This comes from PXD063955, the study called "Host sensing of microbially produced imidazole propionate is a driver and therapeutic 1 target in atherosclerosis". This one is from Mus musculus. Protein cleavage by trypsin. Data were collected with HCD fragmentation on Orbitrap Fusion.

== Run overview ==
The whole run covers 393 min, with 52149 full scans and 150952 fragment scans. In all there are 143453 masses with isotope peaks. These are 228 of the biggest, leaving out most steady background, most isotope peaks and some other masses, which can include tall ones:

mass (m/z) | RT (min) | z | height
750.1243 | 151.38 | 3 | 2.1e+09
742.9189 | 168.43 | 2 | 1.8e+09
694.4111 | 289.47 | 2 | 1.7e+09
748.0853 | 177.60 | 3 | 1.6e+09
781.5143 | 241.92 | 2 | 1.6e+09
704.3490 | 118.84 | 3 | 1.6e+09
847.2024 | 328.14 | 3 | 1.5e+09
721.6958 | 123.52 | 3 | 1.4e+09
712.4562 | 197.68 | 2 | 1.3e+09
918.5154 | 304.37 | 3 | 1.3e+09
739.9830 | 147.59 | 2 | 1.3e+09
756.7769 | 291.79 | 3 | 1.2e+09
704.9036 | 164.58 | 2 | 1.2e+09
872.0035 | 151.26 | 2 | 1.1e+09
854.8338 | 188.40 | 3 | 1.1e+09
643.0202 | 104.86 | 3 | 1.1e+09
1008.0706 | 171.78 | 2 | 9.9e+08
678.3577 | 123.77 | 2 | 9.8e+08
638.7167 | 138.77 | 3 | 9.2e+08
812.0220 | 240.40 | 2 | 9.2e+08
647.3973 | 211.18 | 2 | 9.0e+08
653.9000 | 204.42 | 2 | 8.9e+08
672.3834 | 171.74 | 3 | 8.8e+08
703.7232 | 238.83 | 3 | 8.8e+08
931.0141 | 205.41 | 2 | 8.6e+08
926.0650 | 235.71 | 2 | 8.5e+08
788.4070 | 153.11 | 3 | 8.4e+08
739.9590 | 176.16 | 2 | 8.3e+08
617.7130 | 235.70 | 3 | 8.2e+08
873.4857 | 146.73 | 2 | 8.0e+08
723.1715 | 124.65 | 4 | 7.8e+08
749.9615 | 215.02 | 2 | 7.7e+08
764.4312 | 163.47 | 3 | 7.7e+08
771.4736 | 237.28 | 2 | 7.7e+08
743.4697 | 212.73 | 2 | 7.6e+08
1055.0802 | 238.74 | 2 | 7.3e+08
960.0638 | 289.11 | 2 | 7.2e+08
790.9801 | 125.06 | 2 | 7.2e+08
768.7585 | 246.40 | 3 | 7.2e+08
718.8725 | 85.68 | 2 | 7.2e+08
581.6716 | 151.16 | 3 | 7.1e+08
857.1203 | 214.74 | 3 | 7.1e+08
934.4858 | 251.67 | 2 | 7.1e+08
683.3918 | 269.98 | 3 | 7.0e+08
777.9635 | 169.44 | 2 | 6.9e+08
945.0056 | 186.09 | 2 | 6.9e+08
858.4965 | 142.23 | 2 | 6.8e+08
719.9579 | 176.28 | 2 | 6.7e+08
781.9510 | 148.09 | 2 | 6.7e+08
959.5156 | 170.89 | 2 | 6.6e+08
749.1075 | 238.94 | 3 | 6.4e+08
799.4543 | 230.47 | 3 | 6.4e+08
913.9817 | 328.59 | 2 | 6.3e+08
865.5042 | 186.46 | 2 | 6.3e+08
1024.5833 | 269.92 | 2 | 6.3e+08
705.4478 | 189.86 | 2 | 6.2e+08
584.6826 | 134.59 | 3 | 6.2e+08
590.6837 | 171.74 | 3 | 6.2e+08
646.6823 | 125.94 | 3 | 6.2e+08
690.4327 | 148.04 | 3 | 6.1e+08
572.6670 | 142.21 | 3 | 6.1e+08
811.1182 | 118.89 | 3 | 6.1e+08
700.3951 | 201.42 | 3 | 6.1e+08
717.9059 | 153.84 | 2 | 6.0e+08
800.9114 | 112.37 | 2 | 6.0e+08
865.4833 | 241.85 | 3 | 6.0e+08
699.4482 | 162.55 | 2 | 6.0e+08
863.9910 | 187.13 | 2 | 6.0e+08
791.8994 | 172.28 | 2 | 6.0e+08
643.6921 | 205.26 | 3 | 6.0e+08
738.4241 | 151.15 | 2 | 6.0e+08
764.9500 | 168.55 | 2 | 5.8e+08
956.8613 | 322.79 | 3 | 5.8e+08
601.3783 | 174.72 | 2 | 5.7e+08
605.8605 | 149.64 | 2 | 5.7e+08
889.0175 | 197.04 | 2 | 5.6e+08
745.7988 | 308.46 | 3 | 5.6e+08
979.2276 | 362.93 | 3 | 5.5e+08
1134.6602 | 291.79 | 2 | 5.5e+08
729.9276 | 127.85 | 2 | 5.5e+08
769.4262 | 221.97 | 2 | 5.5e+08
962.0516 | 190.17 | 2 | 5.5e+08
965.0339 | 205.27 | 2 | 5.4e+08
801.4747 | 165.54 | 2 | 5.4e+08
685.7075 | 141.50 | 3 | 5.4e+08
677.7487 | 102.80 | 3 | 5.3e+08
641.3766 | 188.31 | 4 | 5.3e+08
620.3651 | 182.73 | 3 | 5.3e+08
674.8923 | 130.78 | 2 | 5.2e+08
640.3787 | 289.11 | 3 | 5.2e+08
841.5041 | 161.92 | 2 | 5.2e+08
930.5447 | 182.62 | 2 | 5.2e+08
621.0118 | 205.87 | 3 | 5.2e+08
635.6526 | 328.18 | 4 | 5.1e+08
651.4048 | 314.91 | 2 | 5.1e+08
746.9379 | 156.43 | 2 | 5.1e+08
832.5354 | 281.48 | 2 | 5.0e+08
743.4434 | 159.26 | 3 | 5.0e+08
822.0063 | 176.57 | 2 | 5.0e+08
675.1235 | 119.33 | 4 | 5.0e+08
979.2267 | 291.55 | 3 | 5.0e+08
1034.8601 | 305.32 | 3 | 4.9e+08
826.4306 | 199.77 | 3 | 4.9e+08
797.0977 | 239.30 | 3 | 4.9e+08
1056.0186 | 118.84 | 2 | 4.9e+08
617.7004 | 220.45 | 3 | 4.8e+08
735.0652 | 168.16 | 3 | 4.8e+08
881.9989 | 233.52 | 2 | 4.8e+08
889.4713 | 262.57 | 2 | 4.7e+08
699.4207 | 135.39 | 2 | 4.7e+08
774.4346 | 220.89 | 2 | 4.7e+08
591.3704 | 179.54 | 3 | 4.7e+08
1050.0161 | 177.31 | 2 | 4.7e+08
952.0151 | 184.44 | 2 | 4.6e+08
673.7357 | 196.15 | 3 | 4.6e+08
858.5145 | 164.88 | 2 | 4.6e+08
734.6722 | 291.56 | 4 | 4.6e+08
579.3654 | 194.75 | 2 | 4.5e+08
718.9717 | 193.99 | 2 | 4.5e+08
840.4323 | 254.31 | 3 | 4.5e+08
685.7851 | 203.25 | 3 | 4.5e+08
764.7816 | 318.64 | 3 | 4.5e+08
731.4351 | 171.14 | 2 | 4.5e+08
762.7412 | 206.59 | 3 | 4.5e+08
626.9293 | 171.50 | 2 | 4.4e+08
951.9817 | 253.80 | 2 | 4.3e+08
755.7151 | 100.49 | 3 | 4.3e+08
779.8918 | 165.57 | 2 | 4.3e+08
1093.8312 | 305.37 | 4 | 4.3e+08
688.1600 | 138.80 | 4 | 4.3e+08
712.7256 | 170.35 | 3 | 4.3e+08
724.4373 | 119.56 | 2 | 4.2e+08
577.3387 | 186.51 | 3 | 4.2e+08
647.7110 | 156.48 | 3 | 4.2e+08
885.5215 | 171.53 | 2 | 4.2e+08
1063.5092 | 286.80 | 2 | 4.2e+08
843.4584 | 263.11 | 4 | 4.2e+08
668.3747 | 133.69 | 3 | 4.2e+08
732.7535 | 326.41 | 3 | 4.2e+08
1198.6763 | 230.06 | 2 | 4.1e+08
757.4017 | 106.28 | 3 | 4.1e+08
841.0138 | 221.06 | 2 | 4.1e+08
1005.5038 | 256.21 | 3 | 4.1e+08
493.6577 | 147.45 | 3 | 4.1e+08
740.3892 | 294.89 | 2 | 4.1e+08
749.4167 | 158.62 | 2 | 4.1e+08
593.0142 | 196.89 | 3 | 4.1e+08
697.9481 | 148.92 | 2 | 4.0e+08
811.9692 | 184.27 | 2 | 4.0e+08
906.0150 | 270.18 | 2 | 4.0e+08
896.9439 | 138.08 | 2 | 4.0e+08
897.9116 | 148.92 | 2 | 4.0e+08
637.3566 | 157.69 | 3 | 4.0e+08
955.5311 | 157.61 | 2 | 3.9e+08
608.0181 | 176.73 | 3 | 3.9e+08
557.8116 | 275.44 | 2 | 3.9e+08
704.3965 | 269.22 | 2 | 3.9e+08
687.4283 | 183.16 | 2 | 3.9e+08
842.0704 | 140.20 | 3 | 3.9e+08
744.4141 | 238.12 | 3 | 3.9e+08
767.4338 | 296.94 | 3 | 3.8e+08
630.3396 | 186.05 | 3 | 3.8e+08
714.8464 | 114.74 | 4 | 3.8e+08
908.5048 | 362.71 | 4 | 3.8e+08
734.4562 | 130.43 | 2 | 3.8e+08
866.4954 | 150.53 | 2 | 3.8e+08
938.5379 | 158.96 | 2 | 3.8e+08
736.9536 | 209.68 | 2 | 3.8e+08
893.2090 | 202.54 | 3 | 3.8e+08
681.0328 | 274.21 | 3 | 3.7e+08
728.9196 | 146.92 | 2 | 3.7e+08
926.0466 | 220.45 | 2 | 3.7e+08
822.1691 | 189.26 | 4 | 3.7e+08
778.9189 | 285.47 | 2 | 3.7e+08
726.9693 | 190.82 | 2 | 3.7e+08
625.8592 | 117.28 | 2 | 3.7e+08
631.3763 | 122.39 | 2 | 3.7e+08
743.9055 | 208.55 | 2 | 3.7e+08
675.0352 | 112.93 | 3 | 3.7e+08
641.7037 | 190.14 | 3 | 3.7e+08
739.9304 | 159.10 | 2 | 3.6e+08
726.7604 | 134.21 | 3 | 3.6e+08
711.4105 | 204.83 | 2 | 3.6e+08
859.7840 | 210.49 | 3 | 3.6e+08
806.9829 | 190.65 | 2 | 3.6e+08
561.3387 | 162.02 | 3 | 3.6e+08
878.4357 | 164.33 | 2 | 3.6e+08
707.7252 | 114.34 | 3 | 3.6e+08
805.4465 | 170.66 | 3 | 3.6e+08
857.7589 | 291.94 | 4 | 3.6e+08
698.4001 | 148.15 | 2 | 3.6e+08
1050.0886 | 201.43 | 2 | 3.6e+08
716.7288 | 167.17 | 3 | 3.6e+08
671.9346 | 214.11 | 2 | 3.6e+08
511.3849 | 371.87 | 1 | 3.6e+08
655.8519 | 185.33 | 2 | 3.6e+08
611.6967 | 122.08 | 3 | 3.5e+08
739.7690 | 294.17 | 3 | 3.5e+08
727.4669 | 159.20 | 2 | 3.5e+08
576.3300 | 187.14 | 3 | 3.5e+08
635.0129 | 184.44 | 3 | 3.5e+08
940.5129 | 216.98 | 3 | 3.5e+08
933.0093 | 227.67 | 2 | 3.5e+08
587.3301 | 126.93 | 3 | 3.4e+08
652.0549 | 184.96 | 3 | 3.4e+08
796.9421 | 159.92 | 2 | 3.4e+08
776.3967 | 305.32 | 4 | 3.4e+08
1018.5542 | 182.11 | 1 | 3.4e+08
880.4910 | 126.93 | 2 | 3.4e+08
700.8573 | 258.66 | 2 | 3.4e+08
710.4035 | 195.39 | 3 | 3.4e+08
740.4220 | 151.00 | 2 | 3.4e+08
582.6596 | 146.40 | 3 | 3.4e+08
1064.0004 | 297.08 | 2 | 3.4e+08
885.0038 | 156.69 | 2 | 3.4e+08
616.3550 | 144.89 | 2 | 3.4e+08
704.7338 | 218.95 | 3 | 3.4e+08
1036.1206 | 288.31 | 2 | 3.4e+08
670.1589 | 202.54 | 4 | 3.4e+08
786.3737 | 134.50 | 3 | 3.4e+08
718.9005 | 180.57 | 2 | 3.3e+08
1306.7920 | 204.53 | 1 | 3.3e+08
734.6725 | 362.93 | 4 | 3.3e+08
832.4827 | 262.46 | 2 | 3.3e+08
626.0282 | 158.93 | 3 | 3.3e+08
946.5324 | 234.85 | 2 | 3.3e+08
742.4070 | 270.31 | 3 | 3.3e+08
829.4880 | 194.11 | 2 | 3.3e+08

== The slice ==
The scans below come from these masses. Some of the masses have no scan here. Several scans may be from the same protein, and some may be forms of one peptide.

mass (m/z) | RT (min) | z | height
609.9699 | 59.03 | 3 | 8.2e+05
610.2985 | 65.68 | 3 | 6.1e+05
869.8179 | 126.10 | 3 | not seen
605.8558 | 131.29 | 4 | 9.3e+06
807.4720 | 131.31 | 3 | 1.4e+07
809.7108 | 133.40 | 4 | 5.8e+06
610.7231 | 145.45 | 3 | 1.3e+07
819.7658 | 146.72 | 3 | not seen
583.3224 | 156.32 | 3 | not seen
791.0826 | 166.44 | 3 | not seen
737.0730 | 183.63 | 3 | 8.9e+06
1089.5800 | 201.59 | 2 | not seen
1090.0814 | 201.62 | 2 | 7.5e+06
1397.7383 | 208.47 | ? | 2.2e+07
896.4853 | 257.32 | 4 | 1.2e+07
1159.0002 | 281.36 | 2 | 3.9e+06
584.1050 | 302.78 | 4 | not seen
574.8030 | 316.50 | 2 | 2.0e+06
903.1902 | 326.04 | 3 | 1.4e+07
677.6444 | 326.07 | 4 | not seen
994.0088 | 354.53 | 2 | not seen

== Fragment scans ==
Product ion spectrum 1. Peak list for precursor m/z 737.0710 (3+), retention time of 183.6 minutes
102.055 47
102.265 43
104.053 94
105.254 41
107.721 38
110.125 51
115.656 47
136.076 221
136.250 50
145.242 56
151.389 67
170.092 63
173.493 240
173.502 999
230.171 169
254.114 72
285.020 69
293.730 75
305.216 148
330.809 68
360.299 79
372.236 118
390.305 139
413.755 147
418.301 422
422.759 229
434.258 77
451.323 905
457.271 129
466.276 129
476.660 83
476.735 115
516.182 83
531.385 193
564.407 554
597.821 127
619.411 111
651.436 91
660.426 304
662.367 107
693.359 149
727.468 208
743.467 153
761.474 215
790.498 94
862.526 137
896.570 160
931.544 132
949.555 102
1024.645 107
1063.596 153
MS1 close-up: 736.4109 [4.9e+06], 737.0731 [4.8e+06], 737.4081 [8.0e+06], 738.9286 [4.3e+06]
Peak identities: 451.323 [y1 +K[TMTpro]]; 564.407 [y2 +I]; 727.468 [y3 +Y]; 418.301 [b1 +[TMTpro]-L]; 531.385 [b2 +I]; 660.426 [b3 +E]; 761.474 [b4 +T]; 862.526 [b5 +T]; 949.555 [b6 +S]; 1063.596 [b7 +N]; 743.467 [b4-H2O]; 931.544 [b6-H2O]; 390.305 [a1]; 102.055 [imm(E)]; 104.053 [imm(M)]; 136.076 [imm(Y)]; 305.216 [tag ion]
Proposed peptide: [TMTpro]-LIETTSNMNSSYIK[TMTpro]
Probability: 99%
Also possible: none found
Source protein: Transcriptional regulator ATRX (Atrx, Q61687)

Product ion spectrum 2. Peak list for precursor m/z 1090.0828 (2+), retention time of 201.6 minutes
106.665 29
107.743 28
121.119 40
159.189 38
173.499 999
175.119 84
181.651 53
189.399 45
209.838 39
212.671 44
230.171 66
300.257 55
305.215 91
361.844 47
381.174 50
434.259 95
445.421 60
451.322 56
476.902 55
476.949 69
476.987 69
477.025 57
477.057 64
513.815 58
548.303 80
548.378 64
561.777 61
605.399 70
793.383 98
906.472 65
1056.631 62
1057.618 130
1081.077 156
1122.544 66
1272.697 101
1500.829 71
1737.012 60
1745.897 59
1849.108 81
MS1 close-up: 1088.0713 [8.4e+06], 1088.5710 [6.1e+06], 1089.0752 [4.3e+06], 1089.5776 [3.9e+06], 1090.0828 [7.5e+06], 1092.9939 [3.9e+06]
Peak identities: 175.119 [y1 +R]; 1056.631 [y10]; 1272.697 [y12 +SE]; 434.259 [b1 +[TMTpro]-E]; 548.303 [b2 +N]; 793.383 [b4 +MN]; 906.472 [b5 +L]; 1122.544 [b7 +SE]; 1081.077 [precursor-NH3++]; 305.215 [tag ion]
Proposed peptide: [TMTpro]-ENMNLSEAQVQALALSR isolated at M+1
Probability: 90%
Also possible: none found
Source protein: Transcriptional regulator ATRX (Atrx, Q61687)

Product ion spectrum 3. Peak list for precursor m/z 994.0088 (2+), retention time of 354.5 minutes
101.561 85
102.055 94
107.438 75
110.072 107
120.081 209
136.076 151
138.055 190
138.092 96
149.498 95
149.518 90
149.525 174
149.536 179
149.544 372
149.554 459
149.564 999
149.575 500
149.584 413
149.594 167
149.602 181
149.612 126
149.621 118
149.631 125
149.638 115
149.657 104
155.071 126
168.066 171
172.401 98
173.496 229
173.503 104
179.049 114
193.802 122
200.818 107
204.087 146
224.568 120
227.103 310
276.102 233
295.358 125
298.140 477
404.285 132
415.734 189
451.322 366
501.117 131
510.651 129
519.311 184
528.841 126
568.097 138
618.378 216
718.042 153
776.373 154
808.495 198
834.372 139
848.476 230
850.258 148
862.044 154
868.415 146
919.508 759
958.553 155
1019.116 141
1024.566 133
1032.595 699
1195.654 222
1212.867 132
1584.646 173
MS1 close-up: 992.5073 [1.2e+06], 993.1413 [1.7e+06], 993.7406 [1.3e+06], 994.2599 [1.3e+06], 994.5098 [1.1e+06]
Peak identities: nothing assigned
Proposed peptide: no peptide assigned

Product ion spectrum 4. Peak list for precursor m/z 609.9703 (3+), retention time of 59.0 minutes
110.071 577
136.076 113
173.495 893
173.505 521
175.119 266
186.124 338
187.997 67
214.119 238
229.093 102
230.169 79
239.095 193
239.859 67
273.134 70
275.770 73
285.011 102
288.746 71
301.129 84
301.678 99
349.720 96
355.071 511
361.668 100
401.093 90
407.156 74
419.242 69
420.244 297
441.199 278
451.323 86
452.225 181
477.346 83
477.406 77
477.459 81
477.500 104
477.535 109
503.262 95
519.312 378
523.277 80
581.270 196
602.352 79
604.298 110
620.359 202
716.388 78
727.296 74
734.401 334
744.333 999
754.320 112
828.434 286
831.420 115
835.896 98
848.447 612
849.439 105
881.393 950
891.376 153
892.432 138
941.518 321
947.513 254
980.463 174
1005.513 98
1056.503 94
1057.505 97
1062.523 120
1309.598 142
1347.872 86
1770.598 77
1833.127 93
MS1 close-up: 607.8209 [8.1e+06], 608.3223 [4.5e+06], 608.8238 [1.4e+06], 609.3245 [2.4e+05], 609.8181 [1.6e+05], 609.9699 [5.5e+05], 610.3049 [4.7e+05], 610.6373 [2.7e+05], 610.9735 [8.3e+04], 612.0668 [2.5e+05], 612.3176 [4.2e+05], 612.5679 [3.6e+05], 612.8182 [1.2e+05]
Peak identities: 175.119 [y1 +R]; 452.225 [y3 +NY]; 581.270 [y4 +E]; 744.333 [y5 +Y]; 881.393 [y6 +H]; 441.199 [y6++]; 980.463 [y7 +V]; 1309.598 [y10 +TNN]; 420.244 [b1 +[TMTpro]-D]; 519.312 [b2 +V]; 620.359 [b3 +T]; 734.401 [b4 +N]; 848.447 [b5 +N]; 947.513 [b6 +V]; 602.352 [b3-H2O]; 716.388 [b4-H2O]; 831.420 [b5-NH3]; 604.298 [precursor-NH3+++]; 186.124 [internal-NV-CO]; 214.119 [internal-NV]; 229.093 [internal-NN]; 273.134 [internal-HY-CO]; 301.129 [internal-HY]; 407.156 [internal-YEN]; 110.071 [imm(H)]; 136.076 [imm(Y)]
Proposed peptide: [TMTpro]-DVTNNVHYENYR
Probability: 99%
Also possible: none found
Source protein: Septin-7 (Septin7, O55131)

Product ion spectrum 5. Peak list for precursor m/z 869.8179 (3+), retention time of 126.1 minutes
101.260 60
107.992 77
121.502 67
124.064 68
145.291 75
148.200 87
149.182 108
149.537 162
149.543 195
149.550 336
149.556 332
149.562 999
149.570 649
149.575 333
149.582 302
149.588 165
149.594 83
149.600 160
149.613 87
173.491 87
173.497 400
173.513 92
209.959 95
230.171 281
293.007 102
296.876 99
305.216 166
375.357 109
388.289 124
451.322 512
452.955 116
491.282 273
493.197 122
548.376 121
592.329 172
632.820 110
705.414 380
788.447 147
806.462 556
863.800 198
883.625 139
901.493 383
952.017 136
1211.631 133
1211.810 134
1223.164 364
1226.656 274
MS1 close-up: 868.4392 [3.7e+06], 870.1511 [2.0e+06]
Peak identities: 451.322 [y1 +K[TMTpro]]; 883.625 [y2 +K[TMTpro]]; 788.447 [y7++]; 901.493 [y9++ +PE]; 952.017 [y10++ +T]; 491.282 [b2 +[TMTpro]-AD]; 592.329 [b3 +T]; 705.414 [b4 +L]; 806.462 [b5 +T]; 305.216 [tag ion]
Proposed peptide: [TMTpro]-ADTLTPEEC[Carbamidomethyl]QQFK[TMTpro]K[TMTpro]
Probability: 99%
Also possible: none found
Source protein: Septin-7 (Septin7, O55131)

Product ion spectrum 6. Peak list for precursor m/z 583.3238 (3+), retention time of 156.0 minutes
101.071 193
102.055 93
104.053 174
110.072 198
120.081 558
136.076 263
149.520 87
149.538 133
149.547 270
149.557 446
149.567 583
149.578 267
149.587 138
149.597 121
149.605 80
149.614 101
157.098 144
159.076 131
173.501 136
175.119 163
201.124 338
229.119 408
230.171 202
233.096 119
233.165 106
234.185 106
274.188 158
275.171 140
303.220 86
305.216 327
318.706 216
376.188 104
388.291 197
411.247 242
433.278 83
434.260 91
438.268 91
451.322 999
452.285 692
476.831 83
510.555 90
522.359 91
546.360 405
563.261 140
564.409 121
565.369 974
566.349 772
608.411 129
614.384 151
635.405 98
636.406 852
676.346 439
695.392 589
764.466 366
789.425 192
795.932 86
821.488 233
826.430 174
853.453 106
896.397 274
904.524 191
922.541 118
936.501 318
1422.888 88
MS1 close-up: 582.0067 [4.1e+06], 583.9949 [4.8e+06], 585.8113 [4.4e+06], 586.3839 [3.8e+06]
Peak identities: 451.322 [y1 +K[TMTpro]]; 566.349 [y2 +D]; 695.392 [y3 +E]; 826.430 [y4 +M]; 452.285 [b1 +[TMTpro]-F]; 565.369 [b2 +L]; 636.406 [b3 +A]; 764.466 [b4 +Q]; 821.488 [b5 +G]; 922.541 [b6 +T]; 904.524 [b6-H2O]; 608.411 [a3]; 159.076 [internal-GT]; 233.096 [internal-TM]; 101.071 [imm(Q)]; 102.055 [imm(E)]; 104.053 [imm(M)]; 120.081 [imm(F)]; 305.216 [tag ion]
Proposed peptide: [TMTpro]-FLAQGTMEDK[TMTpro]
Probability: 99%
Also possible: none found
Source protein: Transcriptional regulator ATRX (Atrx, Q61687)

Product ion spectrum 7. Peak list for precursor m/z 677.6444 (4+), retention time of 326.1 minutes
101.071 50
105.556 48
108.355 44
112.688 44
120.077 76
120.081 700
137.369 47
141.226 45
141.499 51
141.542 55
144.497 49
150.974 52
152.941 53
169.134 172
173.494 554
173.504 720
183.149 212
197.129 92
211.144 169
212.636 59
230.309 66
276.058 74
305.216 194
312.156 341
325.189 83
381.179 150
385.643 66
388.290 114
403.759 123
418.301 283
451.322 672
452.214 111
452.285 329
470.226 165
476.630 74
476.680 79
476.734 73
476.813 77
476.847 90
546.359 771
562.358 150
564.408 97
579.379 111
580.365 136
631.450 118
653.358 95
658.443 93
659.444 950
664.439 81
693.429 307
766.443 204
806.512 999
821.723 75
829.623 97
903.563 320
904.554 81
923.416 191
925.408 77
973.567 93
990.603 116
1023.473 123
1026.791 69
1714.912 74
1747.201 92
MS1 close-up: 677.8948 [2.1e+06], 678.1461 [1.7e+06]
Peak identities: 451.322 [y1 +K[TMTpro]]; 579.379 [y2 +Q]; 693.429 [y3 +N]; 403.759 [y4++ +L]; 452.285 [y5++ +P]; 990.603 [y6 +S]; 418.301 [b1 +[TMTpro]-I]; 546.359 [b2 +Q]; 659.444 [b3 +I]; 806.512 [b4 +F]; 903.563 [b5 +P]; 562.358 [y2-NH3]; 973.567 [y6-NH3]; 631.450 [a3]; 169.134 [internal-PV-CO]; 183.149 [internal-PL-CO]; 197.129 [internal-PV]; 211.144 [internal-PL]; 312.156 [internal-PVD]; 325.189 [internal-PLN]; 470.226 [internal-PVDSA]; 101.071 [imm(Q)]; 120.081 [imm(F)]; 305.216 [tag ion]
Proposed peptide: [TMTpro]-IQIFPVDSAIDTISPLNQK[TMTpro]
Probability: 99%
Also possible: none found
Source protein: Protein phosphatase 1 regulatory subunit 21 (Ppp1r21, Q3TDD9)

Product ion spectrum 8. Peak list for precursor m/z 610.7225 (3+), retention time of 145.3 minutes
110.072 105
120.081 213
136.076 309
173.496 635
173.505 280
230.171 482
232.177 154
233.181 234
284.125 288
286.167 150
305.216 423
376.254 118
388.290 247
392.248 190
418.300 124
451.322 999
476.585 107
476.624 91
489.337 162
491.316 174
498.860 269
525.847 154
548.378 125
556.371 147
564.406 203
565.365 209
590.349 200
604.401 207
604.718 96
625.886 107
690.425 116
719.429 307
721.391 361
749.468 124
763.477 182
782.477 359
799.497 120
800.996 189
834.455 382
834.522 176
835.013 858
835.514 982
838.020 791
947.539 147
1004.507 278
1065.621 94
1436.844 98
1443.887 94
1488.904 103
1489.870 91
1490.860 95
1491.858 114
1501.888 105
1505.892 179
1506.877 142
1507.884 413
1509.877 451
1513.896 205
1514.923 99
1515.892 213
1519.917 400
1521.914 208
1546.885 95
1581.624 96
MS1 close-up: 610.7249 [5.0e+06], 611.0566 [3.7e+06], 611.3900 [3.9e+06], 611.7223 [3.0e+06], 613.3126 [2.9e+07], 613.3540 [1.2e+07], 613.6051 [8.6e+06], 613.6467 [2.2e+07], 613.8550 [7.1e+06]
Peak identities: 451.322 [y1 +K[TMTpro]]; 498.860 [y3++ +IK[TMTpro]]; 556.371 [y4++ +D]; 392.248 [b1 +[TMTpro]-S]; 491.316 [b2 +V]; 604.401 [b3 +L]; 719.429 [b4 +D]; 834.455 [b5 +D]; 947.539 [b6 +I]; 690.425 [b7++ +K[TMTpro]]; 604.718 [precursor-H2O+++]; 305.216 [tag ion]
Proposed peptide: [TMTpro]-SVLDDIK[TMTpro]K[TMTpro]
Probability: 99%
Also possible: none found
Source protein: Transcriptional regulator ATRX (Atrx, Q61687)

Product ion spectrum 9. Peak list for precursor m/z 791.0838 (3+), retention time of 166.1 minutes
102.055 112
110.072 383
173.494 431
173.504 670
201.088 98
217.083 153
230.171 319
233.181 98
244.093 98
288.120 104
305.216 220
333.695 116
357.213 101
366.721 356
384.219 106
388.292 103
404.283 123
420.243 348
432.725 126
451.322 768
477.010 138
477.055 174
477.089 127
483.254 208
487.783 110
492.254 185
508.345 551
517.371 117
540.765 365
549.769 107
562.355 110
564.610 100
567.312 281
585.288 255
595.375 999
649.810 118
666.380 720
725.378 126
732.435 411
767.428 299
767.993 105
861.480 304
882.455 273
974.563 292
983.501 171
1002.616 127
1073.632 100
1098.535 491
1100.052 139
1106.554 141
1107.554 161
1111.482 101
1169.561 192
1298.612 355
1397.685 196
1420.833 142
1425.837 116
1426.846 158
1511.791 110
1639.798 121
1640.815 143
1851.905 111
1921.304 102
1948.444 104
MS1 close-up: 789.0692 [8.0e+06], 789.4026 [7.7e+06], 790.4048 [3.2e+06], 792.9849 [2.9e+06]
Peak identities: 451.322 [y1 +K[TMTpro]]; 508.345 [y2 +G]; 595.375 [y3 +S]; 732.435 [y4 +H]; 366.721 [y4++]; 861.480 [y5 +E]; 974.563 [y6 +L]; 487.783 [y6++]; 1073.632 [y7 +V]; 420.243 [b1 +[TMTpro]-D]; 567.312 [b2 +F]; 666.380 [b3 +V]; 767.428 [b4 +T]; 882.455 [b5 +D]; 983.501 [b6 +T]; 1098.535 [b7 +D]; 1169.561 [b8 +A]; 1298.612 [b9 +E]; 1397.685 [b10 +V]; 1639.798 [b12 +LE]; 201.088 [internal-AE]; 217.083 [internal-TD]; 288.120 [internal-TDA]; 102.055 [imm(E)]; 110.072 [imm(H)]; 305.216 [tag ion]; 1640.815 [b12 isotope]
Proposed peptide: [TMTpro]-DFVTDTDAEVLEHSGK[TMTpro]
Probability: 99%
Also possible: none found
Source protein: Transcriptional regulator ATRX (Atrx, Q61687)

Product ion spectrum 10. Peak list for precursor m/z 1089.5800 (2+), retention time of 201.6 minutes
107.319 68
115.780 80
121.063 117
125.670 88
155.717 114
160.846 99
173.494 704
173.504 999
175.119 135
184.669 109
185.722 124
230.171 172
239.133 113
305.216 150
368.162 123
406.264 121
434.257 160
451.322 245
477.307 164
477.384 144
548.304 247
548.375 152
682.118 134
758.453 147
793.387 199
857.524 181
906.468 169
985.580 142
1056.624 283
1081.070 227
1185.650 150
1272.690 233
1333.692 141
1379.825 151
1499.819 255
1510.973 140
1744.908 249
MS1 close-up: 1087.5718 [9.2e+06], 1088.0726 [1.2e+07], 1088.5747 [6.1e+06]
Peak identities: 175.119 [y1 +R]; 758.453 [y7]; 857.524 [y8 +V]; 985.580 [y9 +Q]; 1056.624 [y10 +A]; 1185.650 [y11 +E]; 1272.690 [y12 +S]; 1499.819 [y14 +NL]; 1744.908 [y16 +NM]; 434.257 [b1 +[TMTpro]-E]; 548.304 [b2 +N]; 793.387 [b4 +MN]; 906.468 [b5 +L]; 406.264 [a1]; 1081.070 [precursor-NH3++]; 305.216 [tag ion]
Proposed peptide: [TMTpro]-ENMNLSEAQVQALALSR
Probability: 99%
Also possible: none found
Source protein: Transcriptional regulator ATRX (Atrx, Q61687)

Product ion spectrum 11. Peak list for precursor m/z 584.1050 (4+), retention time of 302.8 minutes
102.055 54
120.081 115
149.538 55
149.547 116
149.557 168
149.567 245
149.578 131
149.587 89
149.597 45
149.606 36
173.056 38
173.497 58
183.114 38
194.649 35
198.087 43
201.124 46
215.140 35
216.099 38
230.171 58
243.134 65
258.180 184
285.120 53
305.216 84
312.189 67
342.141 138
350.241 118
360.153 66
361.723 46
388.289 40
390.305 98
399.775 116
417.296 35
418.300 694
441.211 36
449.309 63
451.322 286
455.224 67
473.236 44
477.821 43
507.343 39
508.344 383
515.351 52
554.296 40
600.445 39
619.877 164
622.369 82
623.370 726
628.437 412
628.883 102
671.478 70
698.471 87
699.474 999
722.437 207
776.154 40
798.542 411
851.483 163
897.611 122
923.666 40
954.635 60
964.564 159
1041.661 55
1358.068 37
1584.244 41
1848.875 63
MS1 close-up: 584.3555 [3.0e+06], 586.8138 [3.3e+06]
Peak identities: 451.322 [y1 +K[TMTpro]]; 508.344 [y2 +G]; 623.370 [y3 +N[Deamidated]]; 312.189 [y3++]; 722.437 [y4 +V]; 361.723 [y4++]; 851.483 [y5 +E]; 964.564 [y6 +I]; 418.300 [b1 +[TMTpro]-L]; 515.351 [b2 +P]; 628.437 [b3 +L]; 699.474 [b4 +A]; 798.542 [b5 +V]; 897.611 [b6 +V]; 954.635 [b7 +G]; 1041.661 [b8 +S]; 390.305 [a1]; 600.445 [a3]; 671.478 [a4]; 173.056 [internal-N[Deamidated]G]; 198.087 [internal-NT-H2O]; 215.140 [internal-TI]; 216.099 [internal-NT]; 243.134 [internal-IE]; 360.153 [internal-GSNT]; 102.055 [imm(E)]; 305.216 [tag ion]
Proposed peptide: [TMTpro]-LPLAVVGSNTIIEVN[Deamidated]GK[TMTpro]
Probability: 99%
Also possible: none found
Source protein: Septin-7 (Septin7, O55131)

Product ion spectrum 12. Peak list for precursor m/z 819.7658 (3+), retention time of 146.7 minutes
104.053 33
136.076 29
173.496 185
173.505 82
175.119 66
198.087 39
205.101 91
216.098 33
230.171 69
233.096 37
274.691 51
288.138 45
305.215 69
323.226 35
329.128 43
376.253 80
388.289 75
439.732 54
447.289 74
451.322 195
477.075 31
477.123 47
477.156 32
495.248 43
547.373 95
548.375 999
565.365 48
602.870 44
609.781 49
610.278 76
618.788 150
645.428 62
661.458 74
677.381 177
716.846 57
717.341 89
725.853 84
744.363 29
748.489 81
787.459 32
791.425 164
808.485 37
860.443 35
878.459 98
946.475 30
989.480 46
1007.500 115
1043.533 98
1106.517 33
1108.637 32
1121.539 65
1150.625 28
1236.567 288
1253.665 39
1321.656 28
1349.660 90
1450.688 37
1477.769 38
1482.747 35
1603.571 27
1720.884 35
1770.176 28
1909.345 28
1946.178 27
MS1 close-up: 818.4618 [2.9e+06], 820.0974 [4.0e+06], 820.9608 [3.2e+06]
Peak identities: 451.322 [y1 +K[TMTpro]]; 548.375 [y2 +P]; 274.691 [y2++]; 661.458 [y3 +L]; 748.489 [y4 +S]; 1108.637 [y7 +TMQ]; 376.253 [b1 +[TMTpro]-A]; 447.289 [b2 +A]; 677.381 [b4 +TE]; 791.425 [b5 +N]; 878.459 [b6 +S]; 1007.500 [b7 +E]; 1121.539 [b8 +N]; 1236.567 [b9 +D]; 1349.660 [b10 +I]; 946.475 [y14-H2O++]; 860.443 [b6-H2O]; 989.480 [b7-H2O]; 1321.656 [a10]; 198.087 [internal-QS-H2O]; 205.101 [internal-TM-CO]; 216.098 [internal-QS]; 233.096 [internal-TM]; 104.053 [imm(M)]; 305.215 [tag ion]
Proposed peptide: [TMTpro]-AATENSENDITMQSLPK[TMTpro]
Probability: 99%
Also possible: none found
Source protein: Transcriptional regulator ATRX (Atrx, Q61687)

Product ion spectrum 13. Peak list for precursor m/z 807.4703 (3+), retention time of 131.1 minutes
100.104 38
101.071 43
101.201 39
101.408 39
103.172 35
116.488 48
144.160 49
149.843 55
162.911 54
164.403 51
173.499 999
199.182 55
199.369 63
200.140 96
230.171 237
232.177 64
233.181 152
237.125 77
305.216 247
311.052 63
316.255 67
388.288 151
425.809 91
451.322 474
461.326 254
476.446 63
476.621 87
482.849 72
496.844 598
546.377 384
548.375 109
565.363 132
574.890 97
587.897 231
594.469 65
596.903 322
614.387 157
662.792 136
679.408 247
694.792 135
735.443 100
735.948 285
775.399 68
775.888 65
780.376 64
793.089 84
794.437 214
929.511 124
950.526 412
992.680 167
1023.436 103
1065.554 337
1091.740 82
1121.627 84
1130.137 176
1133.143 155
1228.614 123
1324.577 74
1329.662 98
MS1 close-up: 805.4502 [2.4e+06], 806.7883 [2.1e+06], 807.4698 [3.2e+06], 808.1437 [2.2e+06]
Peak identities: 451.322 [y1 +K[TMTpro]]; 565.363 [y2 +N]; 679.408 [y3 +N]; 794.437 [y4 +D]; 950.526 [y6 +GV]; 1065.554 [y7 +N[Deamidated]]; 1228.614 [y8 +Y]; 1329.662 [y9 +T]; 425.809 [b2++ +[TMTpro]-K[TMTpro]L]; 461.326 [b3++ +A]; 992.680 [b4 +A]; 496.844 [b4++]; 1091.740 [b5 +V]; 546.377 [b5++]; 596.903 [b6++ +T]; 735.948 [b8++ +YN[Deamidated]]; 587.897 [b6-H2O++]; 305.216 [tag ion]
Proposed peptide: [TMTpro]-K[TMTpro]LAAVTYN[Deamidated]GVDNNK[TMTpro]
Probability: 99%
Also possible: none found
Source protein: Septin-7 (Septin7, O55131)

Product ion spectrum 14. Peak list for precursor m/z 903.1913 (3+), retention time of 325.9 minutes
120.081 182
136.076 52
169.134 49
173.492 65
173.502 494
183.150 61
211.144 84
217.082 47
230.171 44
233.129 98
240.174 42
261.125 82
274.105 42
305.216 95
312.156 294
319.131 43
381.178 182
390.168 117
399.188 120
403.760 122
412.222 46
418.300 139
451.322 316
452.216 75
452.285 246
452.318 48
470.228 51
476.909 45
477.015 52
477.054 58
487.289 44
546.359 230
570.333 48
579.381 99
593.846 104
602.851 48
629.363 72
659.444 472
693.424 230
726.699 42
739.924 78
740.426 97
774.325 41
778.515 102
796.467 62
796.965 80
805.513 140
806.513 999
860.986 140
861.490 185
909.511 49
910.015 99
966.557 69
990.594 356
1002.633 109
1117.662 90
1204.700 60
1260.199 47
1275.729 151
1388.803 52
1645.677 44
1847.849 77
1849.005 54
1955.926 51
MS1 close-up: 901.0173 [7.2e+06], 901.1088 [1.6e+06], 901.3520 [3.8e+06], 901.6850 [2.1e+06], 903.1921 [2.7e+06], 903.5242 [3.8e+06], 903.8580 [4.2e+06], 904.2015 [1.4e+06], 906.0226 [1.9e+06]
The same neutral mass as scan 7, at another charge and at about the same time. The peaks in common include that scan's b3, b4, y1, y2, y3, y4++, y5++ and y6.
Peak identities: 451.322 [y1 +K[TMTpro]]; 579.381 [y2 +Q]; 693.424 [y3 +N]; 403.760 [y4++ +L]; 452.285 [y5++ +P]; 990.594 [y6 +S]; 418.300 [b1 +[TMTpro]-I]; 546.359 [b2 +Q]; 659.444 [b3 +I]; 806.513 [b4 +F]; 1002.633 [b6 +PV]; 1117.662 [b7 +D]; 1204.700 [b8 +S]; 1275.729 [b9 +A]; 487.289 [y6-NH3++]; 778.515 [a4]; 183.150 [internal-PL-CO]; 211.144 [internal-PL]; 217.082 [internal-DT]; 274.105 [internal-DSA]; 312.156 [internal-PVD]; 399.188 [internal-PVDS]; 412.222 [internal-SPLN]; 470.228 [internal-PVDSA]; 120.081 [imm(F)]; 305.216 [tag ion]
Proposed peptide: [TMTpro]-IQIFPVDSAIDTISPLNQK[TMTpro]
Probability: 99%
Also possible: none found
Source protein: Protein phosphatase 1 regulatory subunit 21 (Ppp1r21, Q3TDD9)

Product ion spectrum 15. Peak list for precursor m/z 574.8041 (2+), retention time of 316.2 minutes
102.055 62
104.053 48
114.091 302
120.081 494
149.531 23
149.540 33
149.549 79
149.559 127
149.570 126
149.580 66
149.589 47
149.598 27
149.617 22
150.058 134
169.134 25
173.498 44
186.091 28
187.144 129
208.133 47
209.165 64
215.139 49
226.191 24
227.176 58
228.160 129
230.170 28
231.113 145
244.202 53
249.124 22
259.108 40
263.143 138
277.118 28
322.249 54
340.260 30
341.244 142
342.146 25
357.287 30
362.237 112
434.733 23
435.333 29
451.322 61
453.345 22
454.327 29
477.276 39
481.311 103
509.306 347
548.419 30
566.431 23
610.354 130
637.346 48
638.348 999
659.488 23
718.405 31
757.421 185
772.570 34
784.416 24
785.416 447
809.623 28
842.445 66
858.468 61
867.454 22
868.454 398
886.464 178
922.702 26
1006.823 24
Peak identities: 150.058 [y1 +M]; 263.143 [y2 +L]; 362.237 [b1 +[TMTpro]-G]; 509.306 [b2 +F]; 638.348 [b3 +E]; 785.416 [b4 +F]; 886.464 [b5 +T]; 868.454 [b5-H2O]; 481.311 [a2]; 610.354 [a3]; 757.421 [a4]; 858.468 [a5]; 187.144 [internal-TL-CO]; 215.139 [internal-TL]; 231.113 [internal-FT-H2O]; 249.124 [internal-FT]; 259.108 [internal-FE-H2O]; 277.118 [internal-FE]; 102.055 [imm(E)]; 104.053 [imm(M)]; 120.081 [imm(F)]
Proposed peptide: [TMTpro]-GFEFTLM
Probability: 98%
Also possible: none found
Source protein: Septin-7 (Septin7, O55131) (or a close relative)

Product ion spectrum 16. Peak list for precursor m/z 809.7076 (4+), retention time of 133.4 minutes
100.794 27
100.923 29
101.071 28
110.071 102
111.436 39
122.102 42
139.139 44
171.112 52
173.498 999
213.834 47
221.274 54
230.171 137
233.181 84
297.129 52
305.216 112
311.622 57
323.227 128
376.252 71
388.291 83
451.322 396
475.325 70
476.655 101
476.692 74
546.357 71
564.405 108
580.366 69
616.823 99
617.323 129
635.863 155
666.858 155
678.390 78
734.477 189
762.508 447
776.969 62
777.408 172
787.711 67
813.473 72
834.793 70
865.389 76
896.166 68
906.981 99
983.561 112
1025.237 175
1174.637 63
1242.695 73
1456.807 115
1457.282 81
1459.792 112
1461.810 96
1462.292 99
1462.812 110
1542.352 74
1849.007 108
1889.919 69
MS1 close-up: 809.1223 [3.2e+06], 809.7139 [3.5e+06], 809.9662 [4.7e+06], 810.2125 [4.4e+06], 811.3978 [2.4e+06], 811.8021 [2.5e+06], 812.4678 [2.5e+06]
Peak identities: 451.322 [y1 +K[TMTpro]]; 734.477 [y4 +PSV]; 813.473 [y10++]; 983.561 [y14++]; 678.390 [b3 +[TMTpro]-EML]; 635.863 [b5++ +C[Carbamidomethyl]K[TMTpro]]; 906.981 [b11++]; 834.793 [b15+++]; 305.216 [tag ion]
Proposed peptide: [TMTpro]-EMLC[Carbamidomethyl]K[TMTpro]PGVSSDGAEK[TMTpro]PSVK[TMTpro]
Probability: 90%
Also possible: none found
Source protein: Transcriptional regulator ATRX (Atrx, Q61687)

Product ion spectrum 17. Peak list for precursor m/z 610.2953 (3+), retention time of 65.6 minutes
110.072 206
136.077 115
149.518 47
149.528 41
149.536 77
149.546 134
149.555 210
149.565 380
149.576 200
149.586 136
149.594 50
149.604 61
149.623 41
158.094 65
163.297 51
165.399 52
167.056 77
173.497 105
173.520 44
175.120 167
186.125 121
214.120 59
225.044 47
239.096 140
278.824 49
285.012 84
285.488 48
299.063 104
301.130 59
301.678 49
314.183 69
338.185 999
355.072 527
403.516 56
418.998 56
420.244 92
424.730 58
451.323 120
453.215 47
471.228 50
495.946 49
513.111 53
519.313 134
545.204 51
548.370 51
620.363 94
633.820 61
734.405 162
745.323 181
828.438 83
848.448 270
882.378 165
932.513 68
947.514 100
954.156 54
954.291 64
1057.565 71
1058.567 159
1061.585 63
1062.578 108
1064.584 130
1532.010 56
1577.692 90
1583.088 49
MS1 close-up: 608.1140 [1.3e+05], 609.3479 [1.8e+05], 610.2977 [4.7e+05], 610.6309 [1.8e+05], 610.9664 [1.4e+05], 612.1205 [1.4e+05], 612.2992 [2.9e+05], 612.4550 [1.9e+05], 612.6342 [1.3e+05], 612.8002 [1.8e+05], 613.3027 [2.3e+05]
Compared with scan 4, the neutral mass is about 0.98 Da heavier. The peaks in common include scan 4's b1, b2, b3, b4, b5, b6 and y1. Moved by the same mass: that scan's y5 to 745.323, y6 to 882.378.
Peak identities: 175.120 [y1 +R]; 338.185 [y2 +Y]; 453.215 [y3 +N[Deamidated]]; 745.323 [y5 +YE]; 882.378 [y6 +H]; 420.244 [b1 +[TMTpro]-D]; 519.313 [b2 +V]; 620.363 [b3 +T]; 734.405 [b4 +N]; 848.448 [b5 +N]; 947.514 [b6 +V]; 158.094 [y1-NH3]; 545.204 [internal-HYEN[Deamidated]]; 110.072 [imm(H)]; 136.077 [imm(Y)]
Proposed peptide: [TMTpro]-DVTNNVHYEN[Deamidated]YR
Probability: 99%
Also possible: none found
Source protein: Septin-7 (Septin7, O55131)

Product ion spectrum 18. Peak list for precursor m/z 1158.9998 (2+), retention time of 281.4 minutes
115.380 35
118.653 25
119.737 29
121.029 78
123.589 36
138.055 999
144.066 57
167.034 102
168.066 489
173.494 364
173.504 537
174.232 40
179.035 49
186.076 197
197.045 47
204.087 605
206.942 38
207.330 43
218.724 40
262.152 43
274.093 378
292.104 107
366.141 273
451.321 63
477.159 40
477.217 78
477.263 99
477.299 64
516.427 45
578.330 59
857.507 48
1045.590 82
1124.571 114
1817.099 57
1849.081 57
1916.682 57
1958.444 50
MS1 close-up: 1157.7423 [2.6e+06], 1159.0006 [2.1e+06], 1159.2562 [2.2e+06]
Peak identities: nothing assigned
Proposed peptide: no confident match

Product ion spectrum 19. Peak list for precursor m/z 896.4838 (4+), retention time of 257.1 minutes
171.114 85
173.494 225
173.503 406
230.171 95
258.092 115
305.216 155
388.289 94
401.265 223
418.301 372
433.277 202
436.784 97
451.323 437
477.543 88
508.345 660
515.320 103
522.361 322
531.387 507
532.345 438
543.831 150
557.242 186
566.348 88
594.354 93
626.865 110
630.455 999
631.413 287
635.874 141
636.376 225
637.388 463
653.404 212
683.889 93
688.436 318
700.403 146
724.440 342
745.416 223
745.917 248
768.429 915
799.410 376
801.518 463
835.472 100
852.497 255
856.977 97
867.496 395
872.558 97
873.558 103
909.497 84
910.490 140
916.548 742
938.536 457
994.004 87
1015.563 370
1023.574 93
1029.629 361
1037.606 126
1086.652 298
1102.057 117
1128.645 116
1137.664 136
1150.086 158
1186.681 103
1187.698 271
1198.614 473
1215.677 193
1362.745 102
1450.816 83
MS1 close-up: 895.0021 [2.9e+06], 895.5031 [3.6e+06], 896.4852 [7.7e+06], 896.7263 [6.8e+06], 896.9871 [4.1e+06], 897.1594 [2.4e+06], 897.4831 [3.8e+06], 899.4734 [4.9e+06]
Peak identities: 451.323 [y1 +K[TMTpro]]; 1086.652 [y7]; 543.831 [y7++]; 433.277 [b1 +[TMTpro]-Q]; 688.436 [b3 +RV]; 801.518 [b4 +I]; 401.265 [b4++]
Proposed peptide: [TMTpro]-QRVIMQEEYDIFHFENLSQHLGIK[TMTpro]
Probability: 60%
Also possible: none found
Source protein: Vomeronasal 2, receptor 35 (Vmn2r35, E9Q7U8), if the peptide is right

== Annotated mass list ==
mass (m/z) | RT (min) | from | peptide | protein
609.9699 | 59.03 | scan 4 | [TMTpro]-DVTNNVHYENYR | Septin7
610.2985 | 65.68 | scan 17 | [TMTpro]-DVTNNVHYEN[Deamidated]YR | Septin7
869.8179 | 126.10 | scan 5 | [TMTpro]-ADTLTPEEC[Carbamidomethyl]QQFK[TMTpro]K[TMTpro] | Septin7
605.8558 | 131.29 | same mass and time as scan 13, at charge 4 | [TMTpro]-K[TMTpro]LAAVTYN[Deamidated]GVDNNK[TMTpro] | Septin7
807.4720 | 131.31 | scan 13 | [TMTpro]-K[TMTpro]LAAVTYN[Deamidated]GVDNNK[TMTpro] | Septin7
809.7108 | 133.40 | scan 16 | [TMTpro]-EMLC[Carbamidomethyl]K[TMTpro]PGVSSDGAEK[TMTpro]PSVK[TMTpro] | Atrx
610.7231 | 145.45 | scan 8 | [TMTpro]-SVLDDIK[TMTpro]K[TMTpro] | Atrx
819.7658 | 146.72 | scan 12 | [TMTpro]-AATENSENDITMQSLPK[TMTpro] | Atrx
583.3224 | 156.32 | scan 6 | [TMTpro]-FLAQGTMEDK[TMTpro] | Atrx
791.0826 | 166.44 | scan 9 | [TMTpro]-DFVTDTDAEVLEHSGK[TMTpro] | Atrx
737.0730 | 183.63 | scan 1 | [TMTpro]-LIETTSNMNSSYIK[TMTpro] | Atrx
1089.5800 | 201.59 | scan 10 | [TMTpro]-ENMNLSEAQVQALALSR | Atrx
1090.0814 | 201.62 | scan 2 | [TMTpro]-ENMNLSEAQVQALALSR isolated at M+1 | Atrx
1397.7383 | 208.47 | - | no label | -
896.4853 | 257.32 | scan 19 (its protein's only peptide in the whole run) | [TMTpro]-QRVIMQEEYDIFHFENLSQHLGIK[TMTpro] (uncertain) | Vmn2r35, if the peptide is right (rests on one peptide)
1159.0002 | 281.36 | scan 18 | no label | -
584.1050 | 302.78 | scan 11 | [TMTpro]-LPLAVVGSNTIIEVN[Deamidated]GK[TMTpro] | Septin7
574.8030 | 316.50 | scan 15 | [TMTpro]-GFEFTLM | Septin7 (or a close relative)
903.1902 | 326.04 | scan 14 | [TMTpro]-IQIFPVDSAIDTISPLNQK[TMTpro] | Ppp1r21
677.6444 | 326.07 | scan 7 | [TMTpro]-IQIFPVDSAIDTISPLNQK[TMTpro] | Ppp1r21
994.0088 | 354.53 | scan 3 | no label | -

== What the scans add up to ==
- Scans 1, 2, 6, 8, 9, 10, 12 and 16: 7 peptides of Transcriptional regulator ATRX (Atrx, Q61687). These scans cover residues 106-122, 360-373, 398-405, 888-906, 1987-2002, 2148-2157 and 2343-2359 of its 2476 residues.
- Scans 4, 5, 11, 13, 15 and 17: 5 peptides of Septin-7 (Septin7, O55131). These scans cover residues 47-53, 195-208, 243-259, 298-309 and 312-325 of its 436 residues. 1 of the peptides could also come from a close relative.